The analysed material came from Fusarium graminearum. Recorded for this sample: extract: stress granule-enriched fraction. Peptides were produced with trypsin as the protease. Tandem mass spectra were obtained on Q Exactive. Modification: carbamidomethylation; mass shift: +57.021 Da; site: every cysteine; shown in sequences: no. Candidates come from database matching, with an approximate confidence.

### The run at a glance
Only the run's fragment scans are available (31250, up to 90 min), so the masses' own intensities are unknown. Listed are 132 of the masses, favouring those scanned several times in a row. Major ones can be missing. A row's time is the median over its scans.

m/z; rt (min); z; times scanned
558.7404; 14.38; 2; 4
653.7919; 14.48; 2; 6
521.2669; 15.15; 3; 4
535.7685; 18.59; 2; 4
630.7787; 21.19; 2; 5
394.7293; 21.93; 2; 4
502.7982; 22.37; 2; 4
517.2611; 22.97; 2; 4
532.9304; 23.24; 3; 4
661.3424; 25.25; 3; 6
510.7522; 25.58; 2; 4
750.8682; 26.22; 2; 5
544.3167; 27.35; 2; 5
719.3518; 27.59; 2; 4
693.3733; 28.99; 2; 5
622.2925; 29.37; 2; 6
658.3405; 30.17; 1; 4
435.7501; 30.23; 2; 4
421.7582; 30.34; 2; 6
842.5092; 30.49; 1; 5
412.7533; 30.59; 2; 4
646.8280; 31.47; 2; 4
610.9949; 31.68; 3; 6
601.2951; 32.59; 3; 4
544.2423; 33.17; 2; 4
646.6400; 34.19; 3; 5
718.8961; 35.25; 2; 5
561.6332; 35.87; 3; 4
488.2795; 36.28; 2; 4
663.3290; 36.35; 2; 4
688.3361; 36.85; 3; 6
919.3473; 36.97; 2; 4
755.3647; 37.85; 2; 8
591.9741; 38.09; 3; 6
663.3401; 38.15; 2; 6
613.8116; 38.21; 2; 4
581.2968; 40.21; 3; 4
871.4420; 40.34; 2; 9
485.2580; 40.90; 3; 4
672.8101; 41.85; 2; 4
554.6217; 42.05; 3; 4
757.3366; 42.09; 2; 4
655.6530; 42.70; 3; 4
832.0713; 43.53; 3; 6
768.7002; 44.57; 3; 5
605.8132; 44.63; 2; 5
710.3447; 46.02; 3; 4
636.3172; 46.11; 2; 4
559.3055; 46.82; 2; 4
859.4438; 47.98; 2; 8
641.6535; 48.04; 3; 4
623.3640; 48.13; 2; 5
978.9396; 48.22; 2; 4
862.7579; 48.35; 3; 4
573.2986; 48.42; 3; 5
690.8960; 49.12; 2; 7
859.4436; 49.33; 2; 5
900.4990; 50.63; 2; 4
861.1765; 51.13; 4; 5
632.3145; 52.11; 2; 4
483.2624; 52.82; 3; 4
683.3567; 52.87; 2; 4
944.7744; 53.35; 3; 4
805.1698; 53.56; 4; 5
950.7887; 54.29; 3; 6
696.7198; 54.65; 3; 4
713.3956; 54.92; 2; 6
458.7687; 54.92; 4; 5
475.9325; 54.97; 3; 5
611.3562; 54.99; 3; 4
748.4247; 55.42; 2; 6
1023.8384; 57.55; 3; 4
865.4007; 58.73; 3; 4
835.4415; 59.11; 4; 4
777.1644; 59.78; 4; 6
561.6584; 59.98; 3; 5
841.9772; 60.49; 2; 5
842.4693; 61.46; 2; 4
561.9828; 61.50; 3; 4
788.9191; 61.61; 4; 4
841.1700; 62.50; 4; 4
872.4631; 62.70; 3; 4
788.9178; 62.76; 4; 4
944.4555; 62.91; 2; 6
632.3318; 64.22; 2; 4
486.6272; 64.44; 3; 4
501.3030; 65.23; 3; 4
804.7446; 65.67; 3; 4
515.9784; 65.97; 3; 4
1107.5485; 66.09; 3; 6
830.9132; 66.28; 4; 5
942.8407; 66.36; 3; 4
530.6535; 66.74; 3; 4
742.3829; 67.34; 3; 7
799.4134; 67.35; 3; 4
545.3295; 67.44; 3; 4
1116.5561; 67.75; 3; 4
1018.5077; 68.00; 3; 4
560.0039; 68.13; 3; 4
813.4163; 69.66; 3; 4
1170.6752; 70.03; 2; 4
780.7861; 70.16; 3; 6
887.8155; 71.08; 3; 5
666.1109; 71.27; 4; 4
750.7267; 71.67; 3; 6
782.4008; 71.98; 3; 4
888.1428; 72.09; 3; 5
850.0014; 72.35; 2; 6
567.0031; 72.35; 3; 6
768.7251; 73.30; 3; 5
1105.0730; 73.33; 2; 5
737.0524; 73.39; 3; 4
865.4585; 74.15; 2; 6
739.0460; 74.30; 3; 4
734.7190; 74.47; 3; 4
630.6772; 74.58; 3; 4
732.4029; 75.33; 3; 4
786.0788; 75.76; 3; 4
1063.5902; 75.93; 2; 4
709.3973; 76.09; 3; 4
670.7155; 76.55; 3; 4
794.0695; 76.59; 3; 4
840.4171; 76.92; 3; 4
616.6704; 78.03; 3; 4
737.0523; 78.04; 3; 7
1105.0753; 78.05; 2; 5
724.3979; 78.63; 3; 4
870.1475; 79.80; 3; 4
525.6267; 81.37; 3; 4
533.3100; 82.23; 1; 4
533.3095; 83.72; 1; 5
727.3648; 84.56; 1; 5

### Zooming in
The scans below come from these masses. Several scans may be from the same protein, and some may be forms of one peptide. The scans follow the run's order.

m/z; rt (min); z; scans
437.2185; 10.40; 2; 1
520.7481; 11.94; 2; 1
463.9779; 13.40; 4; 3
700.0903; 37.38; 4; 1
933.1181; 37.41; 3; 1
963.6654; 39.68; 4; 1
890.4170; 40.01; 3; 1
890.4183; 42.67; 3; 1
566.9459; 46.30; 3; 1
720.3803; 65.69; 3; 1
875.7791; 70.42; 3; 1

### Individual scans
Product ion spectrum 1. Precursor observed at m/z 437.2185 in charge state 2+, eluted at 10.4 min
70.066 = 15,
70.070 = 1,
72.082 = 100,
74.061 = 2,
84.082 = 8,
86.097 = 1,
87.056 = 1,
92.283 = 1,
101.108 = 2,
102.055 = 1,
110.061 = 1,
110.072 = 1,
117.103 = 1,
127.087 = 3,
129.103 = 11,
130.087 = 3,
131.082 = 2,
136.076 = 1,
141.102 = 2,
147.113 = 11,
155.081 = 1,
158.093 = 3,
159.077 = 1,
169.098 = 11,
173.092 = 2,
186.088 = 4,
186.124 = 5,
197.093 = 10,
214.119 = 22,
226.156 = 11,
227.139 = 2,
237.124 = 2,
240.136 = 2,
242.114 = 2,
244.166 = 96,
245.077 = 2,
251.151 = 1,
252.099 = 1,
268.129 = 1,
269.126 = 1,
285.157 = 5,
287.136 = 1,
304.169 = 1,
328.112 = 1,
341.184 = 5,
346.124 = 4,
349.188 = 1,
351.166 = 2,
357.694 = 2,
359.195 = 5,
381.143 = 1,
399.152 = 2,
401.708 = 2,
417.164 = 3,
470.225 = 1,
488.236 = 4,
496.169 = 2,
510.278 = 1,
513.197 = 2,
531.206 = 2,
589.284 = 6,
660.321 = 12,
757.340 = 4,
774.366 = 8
Identified fragments:
72.082 imm. V
244.166 y2
214.119 b2
70.066 imm. P
660.321 y6
226.156 y2-H2O
129.103 y1-H2O
147.113 y1
197.093 b2-NH3
84.082 imm. K-NH3
774.366 y7
589.284 y5
341.184 y3-H2O
285.157 b3
359.195 y3
186.124 a2
488.236 y4
757.340 y7-NH3
186.088 internal NA
346.124 internal TED
130.087 y1-NH3
417.164 internal ATED
158.093 internal NA-CO
74.061 imm. T
173.092 internal AT
101.108 imm. K
245.077 internal ED
227.139 y2-NH3
87.056 imm. N
287.136 internal NAT
470.225 y4-H2O
155.081 internal AT-H2O
328.112 internal TED-H2O
268.129 b3-NH3
269.126 internal NAT-H2O
102.055 imm. E
Best hit: VNATEDPK, 99%

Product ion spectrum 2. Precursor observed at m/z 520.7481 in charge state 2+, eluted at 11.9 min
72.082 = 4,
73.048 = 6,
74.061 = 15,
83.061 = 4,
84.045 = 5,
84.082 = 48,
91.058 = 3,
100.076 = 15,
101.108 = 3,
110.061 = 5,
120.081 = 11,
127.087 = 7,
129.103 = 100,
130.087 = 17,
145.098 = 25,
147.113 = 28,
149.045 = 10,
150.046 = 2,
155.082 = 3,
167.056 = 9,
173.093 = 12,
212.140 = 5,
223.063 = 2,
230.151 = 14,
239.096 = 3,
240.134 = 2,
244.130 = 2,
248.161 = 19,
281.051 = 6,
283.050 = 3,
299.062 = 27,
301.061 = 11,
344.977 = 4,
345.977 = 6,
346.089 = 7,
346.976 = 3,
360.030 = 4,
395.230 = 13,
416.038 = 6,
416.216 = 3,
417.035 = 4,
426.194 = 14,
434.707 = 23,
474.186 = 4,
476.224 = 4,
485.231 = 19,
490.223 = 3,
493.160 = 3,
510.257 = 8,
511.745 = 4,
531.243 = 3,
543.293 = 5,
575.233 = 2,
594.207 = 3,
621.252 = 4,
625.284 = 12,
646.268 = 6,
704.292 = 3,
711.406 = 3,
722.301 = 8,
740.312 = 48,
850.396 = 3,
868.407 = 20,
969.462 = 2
Identified fragments:
129.103 y1-H2O
740.312 y6
84.082 imm. K-NH3
147.113 y1
145.098 a2
434.707 y7^2+
868.407 y7
485.231 y8^2+
248.161 y2
130.087 y1-NH3
74.061 imm. T
230.151 y2-H2O
426.194 y7-NH3^2+
395.230 y3
173.093 b2
625.284 y5
120.081 imm. F
510.257 y4
722.301 y6-H2O
346.089 internal DDD
646.268 b6
474.186 internal KDDD
476.224 y8-H2O^2+
511.745 precursor-H2O^2+
850.396 y7-H2O
493.160 internal DDDF
101.108 imm. K
416.216 b4
155.082 b2-H2O
531.243 b5
969.462 y8
244.130 internal KD
Best hit: ATKDDDFTK, 99%

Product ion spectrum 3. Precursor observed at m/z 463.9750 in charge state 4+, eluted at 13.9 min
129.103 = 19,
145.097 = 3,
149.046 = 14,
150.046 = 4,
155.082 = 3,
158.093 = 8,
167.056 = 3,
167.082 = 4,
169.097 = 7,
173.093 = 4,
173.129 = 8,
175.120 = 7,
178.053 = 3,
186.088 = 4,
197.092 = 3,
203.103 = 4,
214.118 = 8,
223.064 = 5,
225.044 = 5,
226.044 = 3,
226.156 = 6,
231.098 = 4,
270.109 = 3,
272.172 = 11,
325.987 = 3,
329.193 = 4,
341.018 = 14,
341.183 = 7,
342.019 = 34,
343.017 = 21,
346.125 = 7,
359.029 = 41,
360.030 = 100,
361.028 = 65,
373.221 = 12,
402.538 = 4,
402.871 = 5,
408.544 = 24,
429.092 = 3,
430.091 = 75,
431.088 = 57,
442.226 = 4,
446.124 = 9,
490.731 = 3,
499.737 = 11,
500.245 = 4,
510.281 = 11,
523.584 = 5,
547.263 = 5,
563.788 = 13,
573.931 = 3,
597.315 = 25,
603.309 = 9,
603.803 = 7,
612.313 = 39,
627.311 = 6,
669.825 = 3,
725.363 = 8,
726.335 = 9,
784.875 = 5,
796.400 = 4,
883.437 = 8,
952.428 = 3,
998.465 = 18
Identified fragments:
612.313 y11^2+
597.315 y5
408.544 y11^3+
998.465 y9
563.788 y10^2+
373.221 y3
499.737 y9^2+
510.281 y4
272.172 y2
603.309 y11-H2O^2+
214.118 b2
883.437 y8
725.363 y6
158.093 y1-NH3
346.125 internal TED
175.120 y1
341.183 internal DPK
603.803 y11-NH3^2+
627.311 internal PKDSAQ
784.875 y14^2+
523.584 y14^3+
547.263 y15^3+
442.226 y8^2+
796.400 y7
952.428 b9-H2O
490.731 y9-H2O^2+
197.092 b2-NH3
669.825 y12^2+
Best hit: VNATEDPKDSAQSHTPR, 99%

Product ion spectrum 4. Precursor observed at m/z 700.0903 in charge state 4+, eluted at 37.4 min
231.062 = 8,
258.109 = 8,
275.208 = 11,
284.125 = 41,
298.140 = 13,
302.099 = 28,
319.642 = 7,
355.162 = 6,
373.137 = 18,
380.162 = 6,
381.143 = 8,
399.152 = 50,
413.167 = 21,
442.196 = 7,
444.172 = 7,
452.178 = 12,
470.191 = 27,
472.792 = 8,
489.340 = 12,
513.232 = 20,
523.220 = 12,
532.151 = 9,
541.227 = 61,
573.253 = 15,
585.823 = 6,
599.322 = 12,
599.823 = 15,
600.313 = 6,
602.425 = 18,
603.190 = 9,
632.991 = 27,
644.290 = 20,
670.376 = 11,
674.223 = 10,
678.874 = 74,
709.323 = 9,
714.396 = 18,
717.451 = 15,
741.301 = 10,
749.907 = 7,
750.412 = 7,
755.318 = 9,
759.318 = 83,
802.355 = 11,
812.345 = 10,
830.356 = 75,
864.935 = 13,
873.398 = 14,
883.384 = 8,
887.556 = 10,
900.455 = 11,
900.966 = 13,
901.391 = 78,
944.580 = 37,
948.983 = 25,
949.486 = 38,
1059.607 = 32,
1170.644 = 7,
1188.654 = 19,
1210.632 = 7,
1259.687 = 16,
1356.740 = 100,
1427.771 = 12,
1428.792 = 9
Identified fragments:
1356.740 y13
759.318 b7
901.391 b9
830.356 b8
678.874 y13^2+
541.227 internal PADDAA
399.152 internal PADD
284.125 internal PAD
949.486 y19^2+ isotope
944.580 y9
1059.607 y10
302.099 internal DDA
470.191 internal PADDA
632.991 y19^3+
948.983 y19^2+
413.167 internal PAED
644.290 b6
1188.654 y11
602.425 y5
373.137 internal DADA
714.396 y14^2+
1259.687 y12
717.451 y6
573.253 b5
873.398 a9
864.935 y17^2+
298.140 internal PAE
489.340 y4
1427.771 y14
275.208 y2
900.455 y18^2+
802.355 a8
812.345 b8-H2O
887.556 y8
741.301 b7-H2O
231.062 internal DD
258.109 internal ADA
472.792 y9^2+
883.384 b9-H2O
1170.644 y11-H2O
442.196 b9-H2O^2+
750.412 y15^2+ isotope
749.907 y15^2+
380.162 b7^2+
355.162 internal DAAP
585.823 y11-H2O^2+
Best hit: KVDDDADAAPADDAAPAEDGGLDLTLKK, 99%

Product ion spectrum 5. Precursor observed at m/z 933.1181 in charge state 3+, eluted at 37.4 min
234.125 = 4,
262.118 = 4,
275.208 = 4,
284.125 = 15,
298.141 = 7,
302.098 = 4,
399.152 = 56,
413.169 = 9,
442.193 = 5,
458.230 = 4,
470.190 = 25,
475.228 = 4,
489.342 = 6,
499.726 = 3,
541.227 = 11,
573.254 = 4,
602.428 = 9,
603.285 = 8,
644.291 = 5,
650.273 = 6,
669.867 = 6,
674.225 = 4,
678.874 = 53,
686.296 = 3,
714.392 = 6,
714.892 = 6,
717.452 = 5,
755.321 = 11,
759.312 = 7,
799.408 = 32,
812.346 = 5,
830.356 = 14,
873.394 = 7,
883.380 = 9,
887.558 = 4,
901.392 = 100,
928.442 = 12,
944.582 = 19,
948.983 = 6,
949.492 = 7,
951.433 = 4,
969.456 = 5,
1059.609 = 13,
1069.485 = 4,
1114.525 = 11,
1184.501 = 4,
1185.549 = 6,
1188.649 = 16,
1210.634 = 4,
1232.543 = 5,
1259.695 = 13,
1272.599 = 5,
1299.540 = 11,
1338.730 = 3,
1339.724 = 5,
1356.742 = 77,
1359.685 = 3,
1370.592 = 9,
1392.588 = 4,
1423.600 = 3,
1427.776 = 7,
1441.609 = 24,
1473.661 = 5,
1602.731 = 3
Same neutral mass as scan 4, in a different charge state and at about the same time. The peaks in common include scan 4's y10, y11, y12, y13, y13^2+, y14, y14^2+ and y19^2+.
Identified fragments:
901.392 b9
1356.742 y13
399.152 internal PADD
678.874 y13^2+
470.190 internal PADDA
1441.609 b15
944.582 y9
1188.649 y11
284.125 internal PAD
830.356 b8
1059.609 y10
1259.695 y12
541.227 internal PADDAA
1299.540 b13
413.169 internal PAED
883.380 b9-H2O
602.428 y5
949.492 y19^2+ isotope
873.394 a9
298.141 internal PAE
1427.776 y14
759.312 b7
714.892 y14^2+ isotope
650.273 b13^2+
489.342 y4
714.392 y14^2+
669.867 y13-H2O^2+
948.983 y19^2+
1339.724 y13-NH3
717.452 y6
644.291 b6
812.346 b8-H2O
442.193 b9-H2O^2+
275.208 y2
887.558 y8
1069.485 b11
302.098 internal DDA
1184.501 b12
573.254 b5
458.230 b4
499.726 b10^2+
1338.730 y13-H2O
1423.600 b15-H2O
Best hit: KVDDDADAAPADDAAPAEDGGLDLTLKK, 99%
Likely also present: NFEGGSSAWEPVGAGQDR [z=2] - b2 262.118, y4 475.228, y6 603.285, y8 799.408, y10 1114.525, y12 1272.599

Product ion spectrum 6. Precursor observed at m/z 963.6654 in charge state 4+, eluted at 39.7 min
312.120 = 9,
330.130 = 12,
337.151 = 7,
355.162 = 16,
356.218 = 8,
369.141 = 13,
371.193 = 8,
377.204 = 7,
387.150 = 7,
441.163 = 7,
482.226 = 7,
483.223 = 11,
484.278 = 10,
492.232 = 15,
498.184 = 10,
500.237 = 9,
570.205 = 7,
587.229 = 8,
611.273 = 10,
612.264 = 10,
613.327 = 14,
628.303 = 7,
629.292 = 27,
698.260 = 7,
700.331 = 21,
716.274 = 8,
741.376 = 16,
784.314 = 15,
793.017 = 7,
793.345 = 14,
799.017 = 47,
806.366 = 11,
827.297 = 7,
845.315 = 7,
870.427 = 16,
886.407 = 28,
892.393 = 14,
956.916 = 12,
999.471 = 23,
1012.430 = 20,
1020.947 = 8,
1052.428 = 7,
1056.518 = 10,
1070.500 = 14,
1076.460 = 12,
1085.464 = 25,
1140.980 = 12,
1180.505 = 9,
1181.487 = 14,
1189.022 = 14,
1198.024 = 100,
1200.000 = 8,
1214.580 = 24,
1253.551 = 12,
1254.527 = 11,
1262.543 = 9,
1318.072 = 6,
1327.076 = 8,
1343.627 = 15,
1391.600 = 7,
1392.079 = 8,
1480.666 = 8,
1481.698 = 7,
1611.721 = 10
Identified fragments:
1198.024 y21^2+
799.017 y21^3+
886.407 y7
629.292 y5
1085.464 y19^2+
1214.580 y11
999.471 b9
700.331 y6
1012.430 y18-NH3^2+
870.427 b8
741.376 b7
355.162 internal EPQ
492.232 y4
1343.627 y12
1070.500 b10
892.393 y16^2+
613.327 b5
1189.022 y21-H2O^2+
369.141 internal EQE-H2O
1140.980 y20-NH3^2+
956.916 y17^2+
1076.460 y19-H2O^2+
330.130 internal AEE
1253.551 y22-H2O^2+
483.223 internal PQEQ
806.366 y14^2+
612.264 y5-NH3
1056.518 y9
1611.721 y14
484.278 b4
611.273 y5-H2O
312.120 internal AEE-H2O
500.237 internal ELQE
1262.543 y22^2+
371.193 internal ELQ
1020.947 y18^2+
1327.076 y23^2+
356.218 b3
1480.666 y13
377.204 y3
387.150 internal EQE
1391.600 y24^2+
337.151 internal EPQ-H2O
1318.072 y23-H2O^2+
Best hit: LELQEGAEEAEEEPQEQEGDMHEGTGIWAHDETK, 99%

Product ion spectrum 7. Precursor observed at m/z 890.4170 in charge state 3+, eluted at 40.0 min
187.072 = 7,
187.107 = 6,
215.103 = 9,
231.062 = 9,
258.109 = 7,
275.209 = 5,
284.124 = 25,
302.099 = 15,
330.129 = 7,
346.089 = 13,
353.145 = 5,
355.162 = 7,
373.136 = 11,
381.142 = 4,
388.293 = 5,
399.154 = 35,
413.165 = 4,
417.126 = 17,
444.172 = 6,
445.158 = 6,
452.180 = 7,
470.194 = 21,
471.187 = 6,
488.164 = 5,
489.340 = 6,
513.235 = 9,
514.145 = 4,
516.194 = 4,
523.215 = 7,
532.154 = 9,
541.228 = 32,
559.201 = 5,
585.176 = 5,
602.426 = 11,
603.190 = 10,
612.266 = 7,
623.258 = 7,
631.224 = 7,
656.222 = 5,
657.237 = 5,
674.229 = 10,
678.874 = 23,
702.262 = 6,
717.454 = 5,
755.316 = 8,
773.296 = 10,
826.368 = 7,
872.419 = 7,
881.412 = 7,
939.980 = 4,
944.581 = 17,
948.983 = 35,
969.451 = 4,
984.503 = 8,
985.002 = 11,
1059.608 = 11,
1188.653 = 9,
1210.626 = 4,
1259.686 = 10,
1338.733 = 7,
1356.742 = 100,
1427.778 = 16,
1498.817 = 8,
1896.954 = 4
Relative to scan 4, this peptide measures about 128.10 Da lighter. Recurring here: scan 4's y9, y10, y11, y12, y13, y13^2+, y14 and y19^2+. Shifted by that mass: scan 4's b5 to 445.158 (b4 here), b6 to 516.194 (b5 here), b7 to 631.224 (b6 here), b8 to 702.262 (b7 here), b9 to 773.296 (b8 here).
Identified fragments:
1356.742 y13
948.983 y19^2+
399.154 internal PADD
541.228 internal PADDAA
284.124 internal PAD
678.874 y13^2+
417.126 internal DDDA
944.581 y9
1427.778 y14
302.099 internal DDA
346.089 internal DDD
1059.608 y10
985.002 y20^2+ isotope
373.136 internal DADA
602.426 y5
773.296 b8
1259.686 y12
1188.653 y11
215.103 b2
231.062 internal DD
984.503 y20^2+
1498.817 y15
258.109 internal ADA
631.224 b6
187.072 internal DA
355.162 internal DAAP
330.129 b3
1338.733 y13-H2O
445.158 b4
702.262 b7
187.107 a2
489.340 y4
388.293 y3
275.209 y2
717.454 y6
939.980 y19-H2O^2+
1896.954 y19
413.165 internal PAED
516.194 b5
Best hit: VDDDADAAPADDAAPAEDGGLDLTLKK, 99%

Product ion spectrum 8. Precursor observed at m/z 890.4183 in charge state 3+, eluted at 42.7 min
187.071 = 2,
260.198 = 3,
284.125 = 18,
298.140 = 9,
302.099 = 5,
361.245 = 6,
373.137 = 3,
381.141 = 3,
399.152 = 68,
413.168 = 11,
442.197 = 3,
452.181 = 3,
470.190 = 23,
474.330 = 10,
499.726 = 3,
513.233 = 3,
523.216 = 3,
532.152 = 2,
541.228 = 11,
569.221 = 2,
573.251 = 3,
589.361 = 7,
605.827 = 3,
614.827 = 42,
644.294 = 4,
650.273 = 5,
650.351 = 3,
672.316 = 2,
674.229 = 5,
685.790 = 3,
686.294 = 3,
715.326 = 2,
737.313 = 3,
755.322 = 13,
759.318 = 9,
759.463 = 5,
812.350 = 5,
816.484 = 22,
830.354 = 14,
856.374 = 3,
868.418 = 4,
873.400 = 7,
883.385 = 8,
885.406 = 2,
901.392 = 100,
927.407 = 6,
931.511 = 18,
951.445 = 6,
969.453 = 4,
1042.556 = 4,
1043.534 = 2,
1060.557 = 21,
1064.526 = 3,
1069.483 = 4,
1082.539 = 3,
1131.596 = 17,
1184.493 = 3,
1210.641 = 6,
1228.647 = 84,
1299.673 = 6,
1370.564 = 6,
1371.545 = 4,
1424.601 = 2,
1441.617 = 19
Compared with scan 4, the neutral mass is about 128.10 Da lighter. Recurring here: that scan's b5, b6, b7, b8 and b9. Moved by the same mass: scan 4's y4 to 361.245 (y3 here), y5 to 474.330 (y4 here), y6 to 589.361 (y5 here), y8 to 759.463 (y7 here), y9 to 816.484 (y8 here).
Identified fragments:
901.392 b9
1228.647 y12
399.152 internal PADD
614.827 y12^2+
470.190 internal PADDA
816.484 y8
1060.557 y10
1441.617 b15
284.125 internal PAD
931.511 y9
1131.596 y11
830.354 b8
541.228 internal PADDAA
413.168 internal PAED
474.330 y4
759.318 b7
298.140 internal PAE
883.385 b9-H2O
873.400 a9
589.361 y5
1370.564 b14
361.245 y3
1299.673 y13
1210.641 y12-H2O
812.350 b8-H2O
759.463 y7
650.273 b13^2+
302.099 internal DDA
644.294 b6
1069.483 b11
573.251 b5
442.197 b9-H2O^2+
260.198 y2
605.827 y12-H2O^2+
499.726 b10^2+
686.294 b14^2+ isotope
373.137 internal DADA
650.351 y13^2+
685.790 b14^2+
187.071 internal DA
1043.534 y10-NH3
Best hit: KVDDDADAAPADDAAPAEDGGLDLTLK, 99%

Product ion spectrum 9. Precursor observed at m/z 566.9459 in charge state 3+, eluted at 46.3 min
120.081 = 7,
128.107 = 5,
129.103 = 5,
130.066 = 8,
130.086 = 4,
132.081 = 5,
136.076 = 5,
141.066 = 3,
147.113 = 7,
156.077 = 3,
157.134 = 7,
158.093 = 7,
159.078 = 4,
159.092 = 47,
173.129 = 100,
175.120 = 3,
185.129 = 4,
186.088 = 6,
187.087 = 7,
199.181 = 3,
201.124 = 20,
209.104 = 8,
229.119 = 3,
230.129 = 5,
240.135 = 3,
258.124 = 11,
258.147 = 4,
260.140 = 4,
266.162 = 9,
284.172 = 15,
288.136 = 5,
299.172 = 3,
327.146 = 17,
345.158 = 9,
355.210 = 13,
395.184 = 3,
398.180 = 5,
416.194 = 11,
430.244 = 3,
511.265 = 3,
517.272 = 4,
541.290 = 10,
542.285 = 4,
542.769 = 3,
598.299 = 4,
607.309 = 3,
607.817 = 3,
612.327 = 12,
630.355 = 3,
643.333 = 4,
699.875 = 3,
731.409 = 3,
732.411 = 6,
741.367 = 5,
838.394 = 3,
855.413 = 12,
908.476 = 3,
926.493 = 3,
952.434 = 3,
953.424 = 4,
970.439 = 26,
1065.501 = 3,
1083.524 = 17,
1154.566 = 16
Identified fragments:
173.129 a2
159.092 imm. W
970.439 y8
201.124 b2
1083.524 y9
327.146 internal GTW-H2O
1154.566 y10
284.172 y2
355.210 y3
855.413 y7
612.327 y5
258.124 internal WA
416.194 internal GTWA
541.290 y4
266.162 y2-H2O
345.158 internal GTW
209.104 internal AH
147.113 y1
157.134 internal AI-CO
230.129 internal WA-CO
129.103 y1-H2O
741.367 y6
288.136 internal TW
130.086 y1-NH3
260.140 internal TW-CO
159.078 internal GT
598.299 b6-H2O
185.129 internal AI
258.147 b3
141.066 internal GT-H2O
952.434 y8-H2O
838.394 y7-NH3
229.119 internal ID
240.135 b3-H2O
395.184 internal WAH
Best hit: SLGTWAIDNEAWAHK, 99%
Likely also present: NALLAWTGHTLSPSAR [z=3] - y1 175.120, b2 186.088, b3 299.172, y4 430.244, y5 517.272, y6 630.355, y7 731.409

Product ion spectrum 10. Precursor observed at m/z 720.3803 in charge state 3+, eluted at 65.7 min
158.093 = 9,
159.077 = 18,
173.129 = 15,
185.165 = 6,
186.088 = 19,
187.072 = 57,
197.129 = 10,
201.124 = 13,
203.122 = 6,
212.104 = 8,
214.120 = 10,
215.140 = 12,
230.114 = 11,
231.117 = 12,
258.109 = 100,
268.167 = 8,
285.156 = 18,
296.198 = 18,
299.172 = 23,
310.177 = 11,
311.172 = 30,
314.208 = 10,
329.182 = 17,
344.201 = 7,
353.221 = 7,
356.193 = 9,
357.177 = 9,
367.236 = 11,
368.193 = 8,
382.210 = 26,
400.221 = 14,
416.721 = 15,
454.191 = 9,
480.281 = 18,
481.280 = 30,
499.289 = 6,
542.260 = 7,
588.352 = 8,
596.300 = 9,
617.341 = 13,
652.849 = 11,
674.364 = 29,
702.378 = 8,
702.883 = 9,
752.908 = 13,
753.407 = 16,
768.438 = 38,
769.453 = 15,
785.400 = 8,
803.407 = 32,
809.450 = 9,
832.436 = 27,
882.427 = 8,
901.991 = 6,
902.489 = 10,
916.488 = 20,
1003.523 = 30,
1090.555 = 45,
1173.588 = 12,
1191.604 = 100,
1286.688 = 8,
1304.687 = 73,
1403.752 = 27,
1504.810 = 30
Identified fragments:
1191.604 y11
258.109 b3
1304.687 y12
187.072 b2
1090.555 y10
803.407 y7
1003.523 y9
1504.810 y14
674.364 y6
1403.752 y13
299.172 internal NAL
916.488 y8
186.088 internal NA
285.156 internal AVN
159.077 a2
296.198 internal LTV-H2O
480.281 y4
329.182 a4
753.407 y14^2+ isotope
173.129 internal TV-CO
400.221 internal NALT
201.124 internal TV
617.341 y5
752.908 y14^2+
215.140 internal LT
1173.588 y11-H2O
230.114 a3
310.177 y2
652.849 y12^2+
214.120 internal VN
902.489 y17^2+ isotope
197.129 internal LT-H2O
314.208 internal LTV
809.450 y15^2+
357.177 b4
158.093 internal NA-CO
454.191 b5-NH3
596.300 y11^2+
356.193 internal AVNA
702.883 y13^2+ isotope
785.400 y7-H2O
702.378 y13^2+
1286.688 y12-H2O
542.260 b6
901.991 y17^2+
Best hit: ADAVNALTVITSSIEGHGLYK, 99%

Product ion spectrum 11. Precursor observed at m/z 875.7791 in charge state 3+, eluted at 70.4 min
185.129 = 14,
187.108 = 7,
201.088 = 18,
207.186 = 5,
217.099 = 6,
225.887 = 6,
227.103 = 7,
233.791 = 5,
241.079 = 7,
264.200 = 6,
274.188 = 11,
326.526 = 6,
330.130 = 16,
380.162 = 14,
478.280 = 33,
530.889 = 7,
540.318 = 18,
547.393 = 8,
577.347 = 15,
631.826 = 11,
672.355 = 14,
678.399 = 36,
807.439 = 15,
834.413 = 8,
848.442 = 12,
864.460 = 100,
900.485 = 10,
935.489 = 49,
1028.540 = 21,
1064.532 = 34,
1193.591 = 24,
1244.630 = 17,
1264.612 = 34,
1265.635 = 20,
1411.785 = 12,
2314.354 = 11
Identified fragments:
864.460 y8
935.489 y9
678.399 y6
1064.532 y10
1264.612 y12
478.280 y4
1193.591 y11
1028.540 b9
201.088 internal AE
540.318 b5
1244.630 b11-H2O
330.130 internal AEE
807.439 y7
577.347 y5
185.129 b2
848.442 b8-NH3
274.188 y2
187.108 internal SV
227.103 internal PE
Best hit: IALQNPEVYFSVAEEAGETVGFVR, 99%

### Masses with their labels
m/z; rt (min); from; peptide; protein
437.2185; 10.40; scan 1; VNATEDPK; Translation initiation factor IF2/IF5 domain-containing protein (A0A2H3GNT0)
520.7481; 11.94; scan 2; ATKDDDFTK; Translation initiation factor IF2/IF5 domain-containing protein (A0A2H3GNT0)
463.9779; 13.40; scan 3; VNATEDPKDSAQSHTPR; Translation initiation factor IF2/IF5 domain-containing protein (A0A2H3GNT0)
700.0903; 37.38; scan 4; KVDDDADAAPADDAAPAEDGGLDLTLKK; Translation initiation factor IF2/IF5 domain-containing protein (A0A2H3GNT0)
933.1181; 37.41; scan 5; KVDDDADAAPADDAAPAEDGGLDLTLKK; Translation initiation factor IF2/IF5 domain-containing protein (A0A2H3GNT0)
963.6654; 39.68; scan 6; LELQEGAEEAEEEPQEQEGDMHEGTGIWAHDETK; Translation initiation factor IF2/IF5 domain-containing protein (A0A2H3GNT0)
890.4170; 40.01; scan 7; VDDDADAAPADDAAPAEDGGLDLTLKK; Translation initiation factor IF2/IF5 domain-containing protein (A0A2H3GNT0)
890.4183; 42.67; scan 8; KVDDDADAAPADDAAPAEDGGLDLTLK; Translation initiation factor IF2/IF5 domain-containing protein (A0A2H3GNT0)
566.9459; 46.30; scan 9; SLGTWAIDNEAWAHK; Chromosome 3, complete genome (I1RM18)
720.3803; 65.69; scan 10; ADAVNALTVITSSIEGHGLYK; Chromosome 3, complete genome (I1RM18)
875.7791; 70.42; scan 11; IALQNPEVYFSVAEEAGETVGFVR; Chromosome 3, complete genome (I1RM18)

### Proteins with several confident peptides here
- Scans 1, 2, 3, 4, 5, 6, 7 and 8: 7 peptides of Translation initiation factor IF2/IF5 domain-containing protein (FUG_LOCUS179050, A0A2H3GNT0, Gibberella zeae). These scans cover residues 33-49, 93-120, 127-135 and 140-173 of its 332 residues.
- Scans 9, 10 and 11: 3 peptides of Chromosome 3, complete genome (FG04993.1, I1RM18, Gibberella zeae). These scans cover residues 52-75, 160-180 and 186-200 of its 238 residues.